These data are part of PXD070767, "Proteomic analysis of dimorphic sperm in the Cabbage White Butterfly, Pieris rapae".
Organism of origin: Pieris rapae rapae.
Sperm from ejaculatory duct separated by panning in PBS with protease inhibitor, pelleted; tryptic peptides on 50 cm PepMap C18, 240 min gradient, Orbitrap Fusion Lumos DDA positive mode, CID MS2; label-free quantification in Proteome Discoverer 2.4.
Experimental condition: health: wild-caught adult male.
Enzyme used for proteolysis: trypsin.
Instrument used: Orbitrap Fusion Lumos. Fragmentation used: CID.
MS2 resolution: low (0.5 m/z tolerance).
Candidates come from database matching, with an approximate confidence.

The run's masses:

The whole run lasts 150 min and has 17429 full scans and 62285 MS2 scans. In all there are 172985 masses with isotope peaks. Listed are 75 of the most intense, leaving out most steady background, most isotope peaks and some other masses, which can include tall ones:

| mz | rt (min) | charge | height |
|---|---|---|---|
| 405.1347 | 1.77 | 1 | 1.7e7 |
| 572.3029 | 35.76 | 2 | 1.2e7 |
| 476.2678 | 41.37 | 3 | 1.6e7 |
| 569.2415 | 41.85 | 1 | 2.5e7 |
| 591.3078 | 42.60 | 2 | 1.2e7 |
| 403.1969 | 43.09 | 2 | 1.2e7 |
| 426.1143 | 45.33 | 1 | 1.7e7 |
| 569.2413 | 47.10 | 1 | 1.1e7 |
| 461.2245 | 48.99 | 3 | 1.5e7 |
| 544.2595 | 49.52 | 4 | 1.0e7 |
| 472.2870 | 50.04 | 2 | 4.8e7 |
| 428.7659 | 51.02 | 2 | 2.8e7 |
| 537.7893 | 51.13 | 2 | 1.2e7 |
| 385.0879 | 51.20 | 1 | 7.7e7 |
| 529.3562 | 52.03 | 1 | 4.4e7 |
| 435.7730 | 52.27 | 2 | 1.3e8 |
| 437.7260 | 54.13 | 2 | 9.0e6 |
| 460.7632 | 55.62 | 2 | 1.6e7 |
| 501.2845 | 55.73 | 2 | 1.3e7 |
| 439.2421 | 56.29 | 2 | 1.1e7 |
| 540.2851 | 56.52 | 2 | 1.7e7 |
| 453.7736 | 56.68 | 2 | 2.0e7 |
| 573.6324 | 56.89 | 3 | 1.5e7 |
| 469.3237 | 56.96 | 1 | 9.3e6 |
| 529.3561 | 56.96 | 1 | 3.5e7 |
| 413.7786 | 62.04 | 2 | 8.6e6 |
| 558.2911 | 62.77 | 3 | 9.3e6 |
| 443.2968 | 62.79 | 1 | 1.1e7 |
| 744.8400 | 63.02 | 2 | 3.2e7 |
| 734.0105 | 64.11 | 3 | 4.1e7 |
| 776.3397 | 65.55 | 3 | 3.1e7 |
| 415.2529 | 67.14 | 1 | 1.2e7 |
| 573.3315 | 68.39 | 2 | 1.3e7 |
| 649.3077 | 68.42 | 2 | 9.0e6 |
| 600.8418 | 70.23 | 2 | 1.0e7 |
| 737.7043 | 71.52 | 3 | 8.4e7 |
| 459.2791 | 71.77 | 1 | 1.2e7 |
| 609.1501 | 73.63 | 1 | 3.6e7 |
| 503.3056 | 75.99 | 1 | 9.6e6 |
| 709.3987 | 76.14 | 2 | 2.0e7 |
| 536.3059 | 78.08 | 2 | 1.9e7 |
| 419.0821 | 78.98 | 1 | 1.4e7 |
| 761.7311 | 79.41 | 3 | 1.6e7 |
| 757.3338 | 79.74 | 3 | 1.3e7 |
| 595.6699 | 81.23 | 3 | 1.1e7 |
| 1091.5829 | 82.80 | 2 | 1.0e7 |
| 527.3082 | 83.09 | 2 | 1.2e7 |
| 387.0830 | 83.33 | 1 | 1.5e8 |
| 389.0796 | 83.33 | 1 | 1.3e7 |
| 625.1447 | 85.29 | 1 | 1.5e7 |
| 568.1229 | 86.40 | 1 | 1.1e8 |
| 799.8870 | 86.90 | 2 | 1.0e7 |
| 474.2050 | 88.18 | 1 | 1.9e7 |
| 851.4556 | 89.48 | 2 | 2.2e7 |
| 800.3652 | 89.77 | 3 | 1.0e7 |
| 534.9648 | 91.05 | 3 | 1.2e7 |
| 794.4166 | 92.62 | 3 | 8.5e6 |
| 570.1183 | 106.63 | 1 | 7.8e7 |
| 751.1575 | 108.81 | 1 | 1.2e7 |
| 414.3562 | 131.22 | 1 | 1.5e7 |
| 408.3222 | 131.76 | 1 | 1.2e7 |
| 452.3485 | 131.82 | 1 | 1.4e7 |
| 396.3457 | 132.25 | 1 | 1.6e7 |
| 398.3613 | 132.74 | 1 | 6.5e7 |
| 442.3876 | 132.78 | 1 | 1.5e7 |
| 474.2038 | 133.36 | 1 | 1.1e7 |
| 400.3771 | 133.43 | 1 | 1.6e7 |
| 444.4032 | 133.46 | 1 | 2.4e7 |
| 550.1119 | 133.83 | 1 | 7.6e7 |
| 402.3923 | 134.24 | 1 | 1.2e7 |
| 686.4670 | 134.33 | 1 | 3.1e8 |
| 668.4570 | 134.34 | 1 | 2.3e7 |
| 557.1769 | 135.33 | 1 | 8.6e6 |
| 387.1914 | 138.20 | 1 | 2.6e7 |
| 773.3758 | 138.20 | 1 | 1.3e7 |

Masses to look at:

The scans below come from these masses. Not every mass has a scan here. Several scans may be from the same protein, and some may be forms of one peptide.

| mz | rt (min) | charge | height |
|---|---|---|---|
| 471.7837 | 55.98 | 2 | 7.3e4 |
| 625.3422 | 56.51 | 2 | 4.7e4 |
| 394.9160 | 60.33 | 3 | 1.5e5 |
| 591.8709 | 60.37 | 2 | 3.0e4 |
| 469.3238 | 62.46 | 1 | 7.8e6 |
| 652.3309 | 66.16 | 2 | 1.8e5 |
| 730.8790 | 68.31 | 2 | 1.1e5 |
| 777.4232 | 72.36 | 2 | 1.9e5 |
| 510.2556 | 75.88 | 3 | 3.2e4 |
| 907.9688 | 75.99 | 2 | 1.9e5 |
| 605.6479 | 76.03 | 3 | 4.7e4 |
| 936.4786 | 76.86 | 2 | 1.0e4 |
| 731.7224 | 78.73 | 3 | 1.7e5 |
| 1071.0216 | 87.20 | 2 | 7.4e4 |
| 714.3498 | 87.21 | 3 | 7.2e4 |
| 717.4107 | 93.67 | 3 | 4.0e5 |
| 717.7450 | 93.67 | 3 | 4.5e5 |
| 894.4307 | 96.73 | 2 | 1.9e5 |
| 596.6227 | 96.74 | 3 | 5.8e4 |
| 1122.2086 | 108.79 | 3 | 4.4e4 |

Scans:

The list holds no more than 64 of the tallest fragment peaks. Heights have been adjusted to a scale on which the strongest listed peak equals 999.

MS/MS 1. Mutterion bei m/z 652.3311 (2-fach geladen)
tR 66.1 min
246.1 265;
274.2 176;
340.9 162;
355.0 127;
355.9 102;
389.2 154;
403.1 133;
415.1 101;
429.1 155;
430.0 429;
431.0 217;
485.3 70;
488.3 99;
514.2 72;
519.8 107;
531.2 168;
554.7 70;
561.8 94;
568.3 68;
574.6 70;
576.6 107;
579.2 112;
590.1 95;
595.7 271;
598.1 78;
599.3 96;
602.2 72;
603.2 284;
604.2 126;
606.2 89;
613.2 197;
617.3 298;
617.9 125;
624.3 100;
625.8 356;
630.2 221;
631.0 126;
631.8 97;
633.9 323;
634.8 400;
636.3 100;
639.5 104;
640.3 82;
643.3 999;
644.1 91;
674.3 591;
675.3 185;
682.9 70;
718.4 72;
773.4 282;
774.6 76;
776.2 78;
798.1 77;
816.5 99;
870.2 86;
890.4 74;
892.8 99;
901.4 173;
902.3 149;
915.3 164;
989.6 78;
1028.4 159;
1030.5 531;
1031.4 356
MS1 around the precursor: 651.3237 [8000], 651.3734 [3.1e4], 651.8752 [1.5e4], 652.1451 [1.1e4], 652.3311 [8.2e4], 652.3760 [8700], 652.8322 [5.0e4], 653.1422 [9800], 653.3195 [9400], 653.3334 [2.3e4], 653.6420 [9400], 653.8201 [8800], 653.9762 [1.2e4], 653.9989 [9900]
Candidate: C[+57.0215]LEQVADVIEK 0.99
From: a variant or close relative of (S)-3-amino-2-methylpropionate transaminase (PIBRA_LOCUS8488, A0A9P0TJW4, Pieris brassicae)
Marked peaks: p-H2O²⁺ = 643.3; y6 = 674.3; y9 = 1030.5; y9 13C = 1031.4; y5 = 603.2; y7 = 773.4; a2 = 246.1; b5 = 630.2; b5-NH3 = 613.2; y6 13C = 675.3; b2 = 274.2; y8 = 901.4; b4 = 531.2; b8 = 915.3; b9 = 1028.4; y3 = 389.2; b3 = 403.1; y5 13C = 604.2; y4 = 488.3; b7-H2O = 798.1; y7 13C = 774.6; a5 = 602.2; b4-NH3 = 514.2

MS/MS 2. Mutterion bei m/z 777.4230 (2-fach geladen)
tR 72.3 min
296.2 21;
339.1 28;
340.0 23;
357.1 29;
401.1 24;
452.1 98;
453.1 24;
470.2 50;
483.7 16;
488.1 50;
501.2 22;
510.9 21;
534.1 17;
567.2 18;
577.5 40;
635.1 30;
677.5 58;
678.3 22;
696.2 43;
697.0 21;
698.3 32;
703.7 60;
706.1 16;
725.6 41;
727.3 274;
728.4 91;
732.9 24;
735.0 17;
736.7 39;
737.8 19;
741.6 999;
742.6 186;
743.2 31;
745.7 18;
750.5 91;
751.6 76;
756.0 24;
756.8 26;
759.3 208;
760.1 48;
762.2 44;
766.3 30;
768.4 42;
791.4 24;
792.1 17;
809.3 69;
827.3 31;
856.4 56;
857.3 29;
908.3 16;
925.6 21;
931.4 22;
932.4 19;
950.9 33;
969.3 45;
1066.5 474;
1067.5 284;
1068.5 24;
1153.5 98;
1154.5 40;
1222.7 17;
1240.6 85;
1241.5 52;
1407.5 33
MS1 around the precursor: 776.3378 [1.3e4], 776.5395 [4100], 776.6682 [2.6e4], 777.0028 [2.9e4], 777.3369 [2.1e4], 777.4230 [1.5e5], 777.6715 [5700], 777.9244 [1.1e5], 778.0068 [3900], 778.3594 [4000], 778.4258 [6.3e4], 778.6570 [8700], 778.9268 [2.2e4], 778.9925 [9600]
Candidate: LSISSPLEPEGPSIK 0.99
From: (S)-3-amino-2-methylpropionate transaminase (PIBRA_LOCUS8488, A0A9P0TJW4, Pieris brassicae)
Marked peaks: y10 = 1066.5; y10 13C = 1067.5; y7 = 727.3; y11 = 1153.5; y7 13C = 728.4; y12 = 1240.6; b8-H2O = 809.3; y8 = 856.4; y12 13C = 1241.5; b5-H2O = 470.2; b5 = 488.1; y9 = 969.3; p-H2O²⁺ = 768.4; y11 13C = 1154.5; b7 = 698.3; b8 = 827.3; y8 13C = 857.3; b4 = 401.1; y5 = 501.2; b3-H2O = 296.2; b6-H2O = 567.2

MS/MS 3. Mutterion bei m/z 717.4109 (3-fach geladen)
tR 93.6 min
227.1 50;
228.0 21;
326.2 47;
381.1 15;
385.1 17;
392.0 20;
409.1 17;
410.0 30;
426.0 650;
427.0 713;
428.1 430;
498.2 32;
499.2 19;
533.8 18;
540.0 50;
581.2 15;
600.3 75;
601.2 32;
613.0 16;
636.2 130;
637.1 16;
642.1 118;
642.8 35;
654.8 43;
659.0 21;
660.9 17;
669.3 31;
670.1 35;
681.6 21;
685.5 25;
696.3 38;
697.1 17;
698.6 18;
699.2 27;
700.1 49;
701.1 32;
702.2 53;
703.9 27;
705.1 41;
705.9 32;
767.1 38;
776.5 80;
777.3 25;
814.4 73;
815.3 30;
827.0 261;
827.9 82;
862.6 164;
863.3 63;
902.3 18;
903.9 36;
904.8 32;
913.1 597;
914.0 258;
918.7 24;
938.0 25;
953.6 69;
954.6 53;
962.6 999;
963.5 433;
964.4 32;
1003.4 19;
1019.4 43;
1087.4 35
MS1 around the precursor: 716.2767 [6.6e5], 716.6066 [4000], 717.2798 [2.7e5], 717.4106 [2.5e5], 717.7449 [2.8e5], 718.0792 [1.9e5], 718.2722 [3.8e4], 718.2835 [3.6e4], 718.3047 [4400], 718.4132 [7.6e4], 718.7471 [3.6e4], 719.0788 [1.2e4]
Candidate: ILVTATDVIHSWTIPSLGVK 0.99
From: Cytochrome c oxidase subunit 2 (COX2, G0WKM4, Pieris rapae)
Marked peaks: y18²⁺ = 962.6; b4 = 427.0; y17²⁺ = 913.1; y15²⁺ = 827.0; y16²⁺ = 862.6; y18-H2O³⁺ or y18-NH3³⁺ = 636.2; y18³⁺ = 642.1; y6 = 600.3; y8 = 814.4; b2 = 227.1; b3 = 326.2; y10 = 1087.4; b5 = 498.2; y6 13C = 601.2; y8 13C = 815.3

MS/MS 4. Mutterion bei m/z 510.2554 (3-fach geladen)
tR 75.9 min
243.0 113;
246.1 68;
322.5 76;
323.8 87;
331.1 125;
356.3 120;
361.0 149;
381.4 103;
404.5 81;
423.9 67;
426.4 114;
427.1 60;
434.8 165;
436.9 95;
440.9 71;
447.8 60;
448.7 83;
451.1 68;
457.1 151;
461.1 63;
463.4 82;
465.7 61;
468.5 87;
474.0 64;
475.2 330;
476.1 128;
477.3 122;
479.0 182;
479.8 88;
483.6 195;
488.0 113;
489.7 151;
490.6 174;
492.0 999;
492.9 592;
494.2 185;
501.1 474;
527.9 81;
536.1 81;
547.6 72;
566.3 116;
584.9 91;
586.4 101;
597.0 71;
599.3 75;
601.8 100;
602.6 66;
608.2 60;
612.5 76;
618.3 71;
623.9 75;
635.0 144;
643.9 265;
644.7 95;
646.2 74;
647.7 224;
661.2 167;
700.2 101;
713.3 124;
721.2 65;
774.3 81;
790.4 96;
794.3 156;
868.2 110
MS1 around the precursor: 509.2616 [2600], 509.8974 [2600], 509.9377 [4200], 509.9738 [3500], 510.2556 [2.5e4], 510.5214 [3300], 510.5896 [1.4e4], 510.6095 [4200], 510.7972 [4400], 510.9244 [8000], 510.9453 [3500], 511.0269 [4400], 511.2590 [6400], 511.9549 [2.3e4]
Candidate: LEFHVLEWNDAR 0.99
From: N-acetyltransferase domain-containing protein (PIBRA_LOCUS496, A0A9P0SI66, Pieris brassicae)
Marked peaks: y4 = 475.2; y10²⁺ = 643.9; y5 = 661.2; b7²⁺ = 434.8; y3 = 361.0; y4 13C = 476.1; b2 = 243.0; b7 = 868.2; y6 = 790.4; b9²⁺ = 584.9; b8²⁺ = 527.9; y2 = 246.1; b5-H2O = 608.2

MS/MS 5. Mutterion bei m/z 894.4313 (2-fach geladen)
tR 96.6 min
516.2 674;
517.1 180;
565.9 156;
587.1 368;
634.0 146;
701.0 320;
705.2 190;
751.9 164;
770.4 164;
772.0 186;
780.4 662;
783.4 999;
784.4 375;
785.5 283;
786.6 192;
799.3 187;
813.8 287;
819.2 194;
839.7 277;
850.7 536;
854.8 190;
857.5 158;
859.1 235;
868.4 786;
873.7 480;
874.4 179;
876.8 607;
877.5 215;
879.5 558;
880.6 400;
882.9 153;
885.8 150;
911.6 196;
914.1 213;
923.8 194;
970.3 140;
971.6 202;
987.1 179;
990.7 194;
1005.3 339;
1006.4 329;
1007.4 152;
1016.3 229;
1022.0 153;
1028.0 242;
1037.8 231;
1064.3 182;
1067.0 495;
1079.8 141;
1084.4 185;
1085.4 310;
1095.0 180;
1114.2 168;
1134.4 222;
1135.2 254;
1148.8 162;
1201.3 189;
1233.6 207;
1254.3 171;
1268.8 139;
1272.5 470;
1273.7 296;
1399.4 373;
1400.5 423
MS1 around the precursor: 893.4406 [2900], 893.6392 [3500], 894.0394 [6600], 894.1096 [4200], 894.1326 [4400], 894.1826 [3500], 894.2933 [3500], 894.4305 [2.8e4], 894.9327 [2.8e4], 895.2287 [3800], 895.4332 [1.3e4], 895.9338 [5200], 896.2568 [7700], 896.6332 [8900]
Candidate: LDC[+57.0215]PAFDWPVAPFPR 0.99
From: (S)-3-amino-2-methylpropionate transaminase (PIBRA_LOCUS8488, A0A9P0TJW4, Pieris brassicae)
Marked peaks: y7 = 783.4; y4 = 516.2; y13²⁺ = 780.4; b11 = 1272.5; y7 13C = 784.4; y12 = 1399.4; y5 = 587.1; b8 = 1005.3; b7 = 819.2; b10 = 1201.3; y9 = 1084.4; y4 13C = 517.1

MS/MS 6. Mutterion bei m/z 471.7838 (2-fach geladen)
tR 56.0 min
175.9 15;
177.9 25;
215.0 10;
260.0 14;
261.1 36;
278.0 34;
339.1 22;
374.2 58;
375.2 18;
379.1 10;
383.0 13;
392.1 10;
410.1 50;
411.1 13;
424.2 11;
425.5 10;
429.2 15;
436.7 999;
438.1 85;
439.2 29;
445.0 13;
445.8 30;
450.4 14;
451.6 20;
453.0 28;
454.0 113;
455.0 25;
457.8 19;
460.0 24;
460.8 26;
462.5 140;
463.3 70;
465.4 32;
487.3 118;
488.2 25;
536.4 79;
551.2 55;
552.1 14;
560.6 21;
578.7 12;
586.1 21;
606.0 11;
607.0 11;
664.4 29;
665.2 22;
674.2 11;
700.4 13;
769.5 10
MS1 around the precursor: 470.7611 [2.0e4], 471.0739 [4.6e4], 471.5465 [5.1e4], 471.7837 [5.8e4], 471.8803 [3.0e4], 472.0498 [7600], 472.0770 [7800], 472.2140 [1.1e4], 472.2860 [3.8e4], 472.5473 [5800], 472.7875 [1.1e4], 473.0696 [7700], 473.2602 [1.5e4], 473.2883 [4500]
Candidate: ELNVIINK 0.95
From: Uncharacterized protein (PIBRA_LOCUS13073, A0A9P0XJJ9, Pieris brassicae)
Marked peaks: p-H2O²⁺ = 462.5; y4 = 487.3; b4-H2O = 438.1; y3 = 374.2; b5-H2O = 551.2; y2 = 261.1; b6-H2O = 664.4; y4 13C = 488.2; b3-H2O = 339.1; y3 13C = 375.2; b5-H2O 13C = 552.1

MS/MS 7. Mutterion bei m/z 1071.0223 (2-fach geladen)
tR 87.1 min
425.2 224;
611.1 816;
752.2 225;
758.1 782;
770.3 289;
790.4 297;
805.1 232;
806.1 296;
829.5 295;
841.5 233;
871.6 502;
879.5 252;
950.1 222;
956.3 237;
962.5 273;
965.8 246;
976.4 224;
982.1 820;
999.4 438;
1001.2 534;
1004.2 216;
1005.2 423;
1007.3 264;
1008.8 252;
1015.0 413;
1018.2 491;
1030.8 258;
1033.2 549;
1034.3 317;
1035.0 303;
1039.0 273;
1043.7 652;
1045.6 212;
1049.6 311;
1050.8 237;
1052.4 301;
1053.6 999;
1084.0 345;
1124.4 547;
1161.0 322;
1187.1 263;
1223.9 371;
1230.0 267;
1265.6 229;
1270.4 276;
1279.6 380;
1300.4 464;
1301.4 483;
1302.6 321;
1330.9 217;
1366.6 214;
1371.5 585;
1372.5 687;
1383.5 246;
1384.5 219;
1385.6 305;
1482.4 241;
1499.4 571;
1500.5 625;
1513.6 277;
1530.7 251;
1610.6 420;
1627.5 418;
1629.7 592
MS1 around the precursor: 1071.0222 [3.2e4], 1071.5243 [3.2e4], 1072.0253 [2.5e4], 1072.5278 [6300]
Candidate: ELSALQQADSVQLFADYDK 0.99
From: (S)-3-amino-2-methylpropionate transaminase (PIBRA_LOCUS8488, A0A9P0TJW4, Pieris brassicae)
Marked peaks: y5 = 611.1; y6 = 758.1; y13 13C = 1500.5; y12 = 1371.5; y13 = 1499.4; b11-H2O = 1124.4; y11 = 1300.4; y8 = 999.4; y14 = 1627.5; b7 = 770.3; b14-NH3 = 1513.6; b12 = 1270.4; b14 = 1530.7; b13 = 1383.5; b9 = 956.3; b8 = 841.5; b7-H2O = 752.2; y3 = 425.2; y17²⁺ = 950.1; b13 13C = 1384.5; b13-NH3 = 1366.6

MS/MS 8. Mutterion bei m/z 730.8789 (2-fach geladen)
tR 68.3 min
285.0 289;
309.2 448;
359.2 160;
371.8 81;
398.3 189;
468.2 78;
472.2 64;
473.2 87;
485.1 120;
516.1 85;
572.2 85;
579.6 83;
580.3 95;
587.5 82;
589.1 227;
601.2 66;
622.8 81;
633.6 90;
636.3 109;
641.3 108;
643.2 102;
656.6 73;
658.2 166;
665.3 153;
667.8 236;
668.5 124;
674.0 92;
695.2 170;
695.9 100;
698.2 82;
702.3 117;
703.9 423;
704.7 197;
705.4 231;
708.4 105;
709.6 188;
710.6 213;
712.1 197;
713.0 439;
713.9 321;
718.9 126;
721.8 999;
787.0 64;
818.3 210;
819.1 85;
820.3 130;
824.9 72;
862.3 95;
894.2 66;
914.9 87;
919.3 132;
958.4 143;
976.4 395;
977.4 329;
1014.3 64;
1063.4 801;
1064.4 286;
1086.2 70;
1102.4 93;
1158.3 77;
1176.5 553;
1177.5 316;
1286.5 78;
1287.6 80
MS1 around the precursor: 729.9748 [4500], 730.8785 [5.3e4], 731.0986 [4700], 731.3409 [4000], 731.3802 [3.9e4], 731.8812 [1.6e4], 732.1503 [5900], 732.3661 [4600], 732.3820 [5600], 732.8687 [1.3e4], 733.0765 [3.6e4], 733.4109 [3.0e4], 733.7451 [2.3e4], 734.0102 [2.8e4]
Candidate: NGILSGTC[+57.0215]GEIAIR 0.99
From: (S)-3-amino-2-methylpropionate transaminase (PIBRA_LOCUS8488, A0A9P0TJW4, Pieris brassicae)
Marked peaks: p-H2O²⁺ = 721.8; y10 = 1063.4; y11 = 1176.5; y9 = 976.4; y11 13C = 1177.5; b3 = 285.0; y10 13C = 1064.4; y7 = 818.3; y6 = 658.2; y3 = 359.2; y9-H2O = 958.4; y8 = 919.3; b5 = 485.1; y6-NH3 = 641.3; b7 = 643.2; b11 = 1102.4; y13²⁺ = 674.0; y7 13C = 819.1; b5-NH3 = 468.2; b13 = 1286.5; y5 = 601.2; y4 = 472.2

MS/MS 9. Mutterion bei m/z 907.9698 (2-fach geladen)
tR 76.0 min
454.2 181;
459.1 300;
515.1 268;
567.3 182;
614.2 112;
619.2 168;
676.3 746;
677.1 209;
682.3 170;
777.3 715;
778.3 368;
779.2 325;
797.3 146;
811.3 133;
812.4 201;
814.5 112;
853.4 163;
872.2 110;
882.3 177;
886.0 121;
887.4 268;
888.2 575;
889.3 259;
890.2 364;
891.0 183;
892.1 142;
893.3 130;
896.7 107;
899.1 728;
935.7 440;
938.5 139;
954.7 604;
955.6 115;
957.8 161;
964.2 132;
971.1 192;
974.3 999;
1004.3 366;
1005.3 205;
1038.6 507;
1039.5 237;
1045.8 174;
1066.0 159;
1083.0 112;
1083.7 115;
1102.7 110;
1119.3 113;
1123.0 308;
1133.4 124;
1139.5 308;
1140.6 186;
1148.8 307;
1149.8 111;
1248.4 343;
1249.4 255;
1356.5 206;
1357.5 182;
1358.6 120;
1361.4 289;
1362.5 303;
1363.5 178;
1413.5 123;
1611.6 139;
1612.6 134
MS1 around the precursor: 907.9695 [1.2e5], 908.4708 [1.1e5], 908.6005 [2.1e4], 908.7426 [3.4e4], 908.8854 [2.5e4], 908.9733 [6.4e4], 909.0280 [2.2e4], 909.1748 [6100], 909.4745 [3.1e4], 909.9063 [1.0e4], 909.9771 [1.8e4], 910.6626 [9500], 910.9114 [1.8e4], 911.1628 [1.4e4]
Candidate: GVALIIDEVQTGC[+57.0215]GPTGK 0.99
From: (S)-3-amino-2-methylpropionate transaminase (PIBRA_LOCUS8488, A0A9P0TJW4, Pieris brassicae)
Marked peaks: y7 = 676.3; p-H2O²⁺ = 899.1; y8 = 777.3; b10 = 1038.6; y8 13C = 778.3; y10 = 1004.3; y12 = 1248.4; b11 = 1139.5; y13 13C = 1362.5; y5 = 459.1; y13 = 1361.4; y12 13C = 1249.4; b10 13C = 1039.5; y7 13C = 677.1; b13 = 1356.5; y10 13C = 1005.3; b11 13C = 1140.6; b6 = 567.3; b13 13C = 1357.5; b5 = 454.2; b7 = 682.3; y6 = 619.2; b16 = 1611.6; b16 13C = 1612.6; b8 = 811.3; y11 = 1133.4; b14 = 1413.5

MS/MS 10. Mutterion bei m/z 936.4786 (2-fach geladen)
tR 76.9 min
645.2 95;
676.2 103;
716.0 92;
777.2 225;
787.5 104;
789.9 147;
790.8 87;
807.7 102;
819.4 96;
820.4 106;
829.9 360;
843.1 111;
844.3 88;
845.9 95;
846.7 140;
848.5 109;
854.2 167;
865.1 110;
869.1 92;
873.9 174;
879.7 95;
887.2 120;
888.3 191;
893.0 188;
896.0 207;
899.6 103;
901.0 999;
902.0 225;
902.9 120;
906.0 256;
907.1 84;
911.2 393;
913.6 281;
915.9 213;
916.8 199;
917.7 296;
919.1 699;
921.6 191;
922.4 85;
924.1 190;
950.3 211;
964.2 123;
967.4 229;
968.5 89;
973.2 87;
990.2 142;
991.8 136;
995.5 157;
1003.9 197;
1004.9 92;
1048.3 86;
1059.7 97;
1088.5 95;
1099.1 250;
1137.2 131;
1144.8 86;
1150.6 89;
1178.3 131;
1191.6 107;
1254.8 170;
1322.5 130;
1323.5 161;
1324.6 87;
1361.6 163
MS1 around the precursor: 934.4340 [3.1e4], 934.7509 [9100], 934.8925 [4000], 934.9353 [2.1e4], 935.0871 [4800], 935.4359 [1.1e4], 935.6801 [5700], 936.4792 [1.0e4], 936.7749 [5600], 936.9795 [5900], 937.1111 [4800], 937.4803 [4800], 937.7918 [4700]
Candidate: [+57.0215]-GVALIIDEVQTGC[+57.0215]GPTGK 0.40
From: (S)-3-amino-2-methylpropionate transaminase (PIBRA_LOCUS8488, A0A9P0TJW4, Pieris brassicae), if the peptide is right
Marked peaks: y16²⁺ = 829.9; b9 = 967.4; y8 = 777.2; y13 = 1361.6; y7 = 676.2; b9 13C = 968.5

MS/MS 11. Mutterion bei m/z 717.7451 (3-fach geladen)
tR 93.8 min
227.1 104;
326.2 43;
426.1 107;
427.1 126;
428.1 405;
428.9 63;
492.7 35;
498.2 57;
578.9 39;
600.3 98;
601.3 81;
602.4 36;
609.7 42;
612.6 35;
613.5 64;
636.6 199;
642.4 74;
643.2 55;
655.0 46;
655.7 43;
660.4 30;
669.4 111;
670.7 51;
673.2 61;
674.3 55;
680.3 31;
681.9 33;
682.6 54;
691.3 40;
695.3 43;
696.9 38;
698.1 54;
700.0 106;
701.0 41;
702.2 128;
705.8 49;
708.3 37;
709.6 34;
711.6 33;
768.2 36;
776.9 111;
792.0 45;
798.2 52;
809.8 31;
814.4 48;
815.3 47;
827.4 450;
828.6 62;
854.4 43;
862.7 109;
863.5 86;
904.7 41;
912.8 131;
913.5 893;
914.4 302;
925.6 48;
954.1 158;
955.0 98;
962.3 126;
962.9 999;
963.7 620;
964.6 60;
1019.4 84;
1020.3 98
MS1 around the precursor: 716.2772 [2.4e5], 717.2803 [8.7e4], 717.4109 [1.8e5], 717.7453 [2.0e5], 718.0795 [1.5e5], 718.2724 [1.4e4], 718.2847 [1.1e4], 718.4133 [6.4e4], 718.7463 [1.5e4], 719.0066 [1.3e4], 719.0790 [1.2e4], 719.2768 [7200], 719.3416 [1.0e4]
Candidate: ILVTATDVIHSWTIPSLGVK at M+1 0.99
From: Cytochrome c oxidase subunit 2 (COX2, G0WKM4, Pieris rapae)
Marked peaks: y18²⁺ = 962.9; y15²⁺ = 827.4; y17²⁺ = 912.8; b4 = 427.1; y14²⁺ = 776.9; y16²⁺ = 862.7; b2 = 227.1; y6 = 600.3; y19²⁺ = 1019.4; b5 = 498.2; y8 = 814.4; b3 = 326.2

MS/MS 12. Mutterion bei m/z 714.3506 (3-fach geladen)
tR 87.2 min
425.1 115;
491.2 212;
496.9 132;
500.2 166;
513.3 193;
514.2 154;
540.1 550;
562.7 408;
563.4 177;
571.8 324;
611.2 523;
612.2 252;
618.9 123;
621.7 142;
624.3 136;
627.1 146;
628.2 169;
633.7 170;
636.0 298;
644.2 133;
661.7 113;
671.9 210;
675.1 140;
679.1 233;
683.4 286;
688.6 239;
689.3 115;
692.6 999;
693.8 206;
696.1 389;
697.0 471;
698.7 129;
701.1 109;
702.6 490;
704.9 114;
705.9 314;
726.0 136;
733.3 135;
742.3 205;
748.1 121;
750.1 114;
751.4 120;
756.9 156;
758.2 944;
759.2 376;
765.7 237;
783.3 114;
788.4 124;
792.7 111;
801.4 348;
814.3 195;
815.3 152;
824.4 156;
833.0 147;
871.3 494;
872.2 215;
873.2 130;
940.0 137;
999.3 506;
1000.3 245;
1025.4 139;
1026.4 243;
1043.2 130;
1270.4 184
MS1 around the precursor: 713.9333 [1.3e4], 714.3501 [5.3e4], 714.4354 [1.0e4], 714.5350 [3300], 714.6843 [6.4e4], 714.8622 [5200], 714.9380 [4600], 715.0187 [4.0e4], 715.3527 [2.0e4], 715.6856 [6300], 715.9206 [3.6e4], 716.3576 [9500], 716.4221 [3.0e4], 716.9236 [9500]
Same neutral mass as scan 7, in a different charge state and at about the same time. The peaks in common include scan 7's y3, y5, y6 and y8.
Candidate: ELSALQQADSVQLFADYDK 0.99
From: (S)-3-amino-2-methylpropionate transaminase (PIBRA_LOCUS8488, A0A9P0TJW4, Pieris brassicae)
Marked peaks: b13²⁺ = 692.6; y6 = 758.2; y4 = 540.1; y5 = 611.2; y8 = 999.3; y7 = 871.3; b11-H2O²⁺ = 562.7; y6 13C = 759.2; b15²⁺ = 801.4; b11²⁺ = 571.8; b12²⁺ = 636.0; b13-H2O²⁺ = 683.4; y5 13C = 612.2; y8 13C = 1000.3; y7 13C = 872.2; y14²⁺ = 814.3; b10-H2O²⁺ = 513.3; y8²⁺ = 500.2; b14-H2O²⁺ = 756.9; b10-H2O = 1025.4; b6-H2O = 624.3; y3 = 425.1

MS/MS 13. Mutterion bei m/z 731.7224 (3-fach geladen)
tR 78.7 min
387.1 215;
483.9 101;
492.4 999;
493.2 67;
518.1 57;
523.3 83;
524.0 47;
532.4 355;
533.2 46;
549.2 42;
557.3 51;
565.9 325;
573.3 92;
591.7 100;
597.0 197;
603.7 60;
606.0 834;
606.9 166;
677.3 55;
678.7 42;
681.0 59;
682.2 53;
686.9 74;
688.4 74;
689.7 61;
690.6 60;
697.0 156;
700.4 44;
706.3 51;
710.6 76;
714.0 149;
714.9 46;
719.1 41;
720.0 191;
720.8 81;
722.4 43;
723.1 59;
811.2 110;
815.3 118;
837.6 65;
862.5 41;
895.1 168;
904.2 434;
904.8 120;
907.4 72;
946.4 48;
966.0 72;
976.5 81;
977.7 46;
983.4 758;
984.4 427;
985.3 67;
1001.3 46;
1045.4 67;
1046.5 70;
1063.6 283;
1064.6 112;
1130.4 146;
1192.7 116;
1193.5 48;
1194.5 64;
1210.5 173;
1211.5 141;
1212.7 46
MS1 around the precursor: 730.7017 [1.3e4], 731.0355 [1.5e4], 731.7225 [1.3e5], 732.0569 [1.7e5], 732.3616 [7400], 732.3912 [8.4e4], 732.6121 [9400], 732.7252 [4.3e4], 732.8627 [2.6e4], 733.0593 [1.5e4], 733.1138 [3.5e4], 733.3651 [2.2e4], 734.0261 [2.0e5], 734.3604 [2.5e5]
Candidate: ELINRPALGVFPAQNWPDR 0.99
From: (S)-3-amino-2-methylpropionate transaminase (PIBRA_LOCUS8488, A0A9P0TJW4, Pieris brassicae)
Marked peaks: y8²⁺ = 492.4; b11²⁺ = 606.0; y8 = 983.4; b16²⁺ = 904.2; y8 13C = 984.4; b10²⁺ = 532.4; y9²⁺ = 565.9; b10 = 1063.6; y3 = 387.1; b11-H2O²⁺ = 597.0; b16-H2O²⁺ = 895.1; y9 = 1130.4; y6 = 815.3; b11-H2O = 1192.7; b10 13C = 1064.6; b15²⁺ = 811.2; y4 = 573.3; b10-H2O²⁺ = 523.3; y17²⁺ = 976.5; b8 = 907.4; b10-NH3 = 1046.5; b13²⁺ = 689.7; b6-NH3 = 706.3; b11-H2O 13C = 1193.5; y12²⁺ = 700.4; y15²⁺ = 862.5

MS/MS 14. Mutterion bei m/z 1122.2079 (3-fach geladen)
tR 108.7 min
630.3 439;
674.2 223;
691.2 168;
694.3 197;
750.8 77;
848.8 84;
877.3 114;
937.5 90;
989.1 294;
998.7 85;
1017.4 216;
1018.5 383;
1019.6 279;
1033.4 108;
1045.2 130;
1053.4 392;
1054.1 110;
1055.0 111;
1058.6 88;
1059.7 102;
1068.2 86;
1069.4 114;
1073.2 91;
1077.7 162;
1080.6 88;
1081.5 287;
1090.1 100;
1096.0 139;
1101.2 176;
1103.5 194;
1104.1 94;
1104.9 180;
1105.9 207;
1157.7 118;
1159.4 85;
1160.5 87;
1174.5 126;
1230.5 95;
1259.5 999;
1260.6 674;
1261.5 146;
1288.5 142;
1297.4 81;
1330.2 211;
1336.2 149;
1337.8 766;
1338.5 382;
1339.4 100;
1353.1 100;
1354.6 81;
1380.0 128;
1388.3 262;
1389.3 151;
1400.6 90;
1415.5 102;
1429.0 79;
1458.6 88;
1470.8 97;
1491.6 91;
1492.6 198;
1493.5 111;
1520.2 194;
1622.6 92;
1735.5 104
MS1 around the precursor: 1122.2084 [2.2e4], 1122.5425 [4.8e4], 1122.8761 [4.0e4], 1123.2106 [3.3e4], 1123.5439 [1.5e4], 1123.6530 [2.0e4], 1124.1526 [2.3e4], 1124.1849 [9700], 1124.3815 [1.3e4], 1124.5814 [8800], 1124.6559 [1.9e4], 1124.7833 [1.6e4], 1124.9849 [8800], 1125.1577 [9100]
Candidate: GGNVDFTPEELATC[+57.0215]MLNQQPGSPNLSILSFK 0.90
From: a variant or close relative of (S)-3-amino-2-methylpropionate transaminase (PIBRA_LOCUS8488, A0A9P0TJW4, Pieris brassicae)
Marked peaks: y12 = 1259.5; y24²⁺ = 1337.8; y12 13C = 1260.6; y12²⁺ = 630.3; b19²⁺ = 1053.4; y9 = 1018.5; y9 13C = 1019.6; y25²⁺ = 1388.3; b7-NH3 = 674.2; y18²⁺ = 1017.4; b28²⁺ = 1492.6; y6 = 694.3; y20²⁺ = 1103.5; b7 = 691.2; b25²⁺ = 1336.2; b26²⁺ or y25-NH3²⁺ = 1380.0; b12 = 1230.5; b15 = 1622.6; b14 = 1491.6; y17²⁺ = 937.5; y21²⁺ = 1160.5; y19²⁺ = 1068.2; b11 = 1159.4

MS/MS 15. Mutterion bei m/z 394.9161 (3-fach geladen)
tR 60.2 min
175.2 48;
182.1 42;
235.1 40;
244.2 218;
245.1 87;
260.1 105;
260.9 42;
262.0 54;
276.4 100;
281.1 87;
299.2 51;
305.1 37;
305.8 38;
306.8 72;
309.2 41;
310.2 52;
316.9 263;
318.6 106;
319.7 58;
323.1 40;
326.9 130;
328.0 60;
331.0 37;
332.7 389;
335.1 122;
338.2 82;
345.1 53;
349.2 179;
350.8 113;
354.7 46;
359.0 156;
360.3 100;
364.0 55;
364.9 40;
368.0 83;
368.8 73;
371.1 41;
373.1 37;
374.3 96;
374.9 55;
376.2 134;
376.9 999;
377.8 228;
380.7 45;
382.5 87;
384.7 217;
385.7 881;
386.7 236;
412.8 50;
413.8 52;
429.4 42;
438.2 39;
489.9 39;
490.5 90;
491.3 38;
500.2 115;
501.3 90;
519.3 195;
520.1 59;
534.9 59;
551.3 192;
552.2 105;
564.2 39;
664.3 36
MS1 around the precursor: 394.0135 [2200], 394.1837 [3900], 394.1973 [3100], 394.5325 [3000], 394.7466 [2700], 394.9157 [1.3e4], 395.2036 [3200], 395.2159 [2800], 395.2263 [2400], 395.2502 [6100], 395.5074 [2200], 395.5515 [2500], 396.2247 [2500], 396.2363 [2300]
Candidate: LRPALIFQPK 0.95
From: (S)-3-amino-2-methylpropionate transaminase (PIBRA_LOCUS8488, A0A9P0TJW4, Pieris brassicae)
Marked peaks: b6²⁺ = 332.7; y5²⁺ = 316.9; y2 = 244.2; y4 = 519.3; b5 = 551.3; b3-H2O = 349.2; b5²⁺ = 276.4; y4 13C = 520.1; b4 = 438.2; b6 = 664.3

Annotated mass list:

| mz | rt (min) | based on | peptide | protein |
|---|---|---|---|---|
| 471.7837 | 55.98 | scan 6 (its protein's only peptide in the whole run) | ELNVIINK | Uncharacterized protein (A0A9P0XJJ9) (rests on one peptide) |
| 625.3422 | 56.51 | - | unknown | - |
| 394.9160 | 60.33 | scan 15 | LRPALIFQPK | (S)-3-amino-2-methylpropionate transaminase (A0A9P0TJW4) |
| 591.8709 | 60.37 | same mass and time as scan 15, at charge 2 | LRPALIFQPK | (S)-3-amino-2-methylpropionate transaminase (A0A9P0TJW4) |
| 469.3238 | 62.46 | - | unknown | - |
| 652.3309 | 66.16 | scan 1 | C[+57.0215]LEQVADVIEK | a variant or close relative of (S)-3-amino-2-methylpropionate transaminase (A0A9P0TJW4) |
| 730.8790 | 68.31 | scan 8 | NGILSGTC[+57.0215]GEIAIR | (S)-3-amino-2-methylpropionate transaminase (A0A9P0TJW4) |
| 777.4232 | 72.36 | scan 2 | LSISSPLEPEGPSIK | (S)-3-amino-2-methylpropionate transaminase (A0A9P0TJW4) |
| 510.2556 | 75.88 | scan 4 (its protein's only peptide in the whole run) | LEFHVLEWNDAR | N-acetyltransferase domain-containing protein (A0A9P0SI66) (rests on one peptide) |
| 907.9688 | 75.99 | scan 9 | GVALIIDEVQTGC[+57.0215]GPTGK | (S)-3-amino-2-methylpropionate transaminase (A0A9P0TJW4) |
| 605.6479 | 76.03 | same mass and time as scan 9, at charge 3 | GVALIIDEVQTGC[+57.0215]GPTGK | (S)-3-amino-2-methylpropionate transaminase (A0A9P0TJW4) |
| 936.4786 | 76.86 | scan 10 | [+57.0215]-GVALIIDEVQTGC[+57.0215]GPTGK (only a guess) | (S)-3-amino-2-methylpropionate transaminase (A0A9P0TJW4), if the peptide is right |
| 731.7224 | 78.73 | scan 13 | ELINRPALGVFPAQNWPDR | (S)-3-amino-2-methylpropionate transaminase (A0A9P0TJW4) |
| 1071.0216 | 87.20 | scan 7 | ELSALQQADSVQLFADYDK | (S)-3-amino-2-methylpropionate transaminase (A0A9P0TJW4) |
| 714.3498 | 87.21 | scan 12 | ELSALQQADSVQLFADYDK | (S)-3-amino-2-methylpropionate transaminase (A0A9P0TJW4) |
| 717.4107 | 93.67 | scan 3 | ILVTATDVIHSWTIPSLGVK | COX2 |
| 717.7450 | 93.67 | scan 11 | ILVTATDVIHSWTIPSLGVK at M+1 | COX2 |
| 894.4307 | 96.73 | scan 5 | LDC[+57.0215]PAFDWPVAPFPR | (S)-3-amino-2-methylpropionate transaminase (A0A9P0TJW4) |
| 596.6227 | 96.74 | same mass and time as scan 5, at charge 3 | LDC[+57.0215]PAFDWPVAPFPR | (S)-3-amino-2-methylpropionate transaminase (A0A9P0TJW4) |
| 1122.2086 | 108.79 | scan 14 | GGNVDFTPEELATC[+57.0215]MLNQQPGSPNLSILSFK | a variant or close relative of (S)-3-amino-2-methylpropionate transaminase (A0A9P0TJW4) |

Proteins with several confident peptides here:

- Scans 1, 2, 5, 7, 8, 9, 12, 13, 14 and 15: 9 peptides of (S)-3-amino-2-methylpropionate transaminase (PIBRA_LOCUS8488, A0A9P0TJW4, Pieris brassicae) or of its close relatives. Scan 10 may belong here too.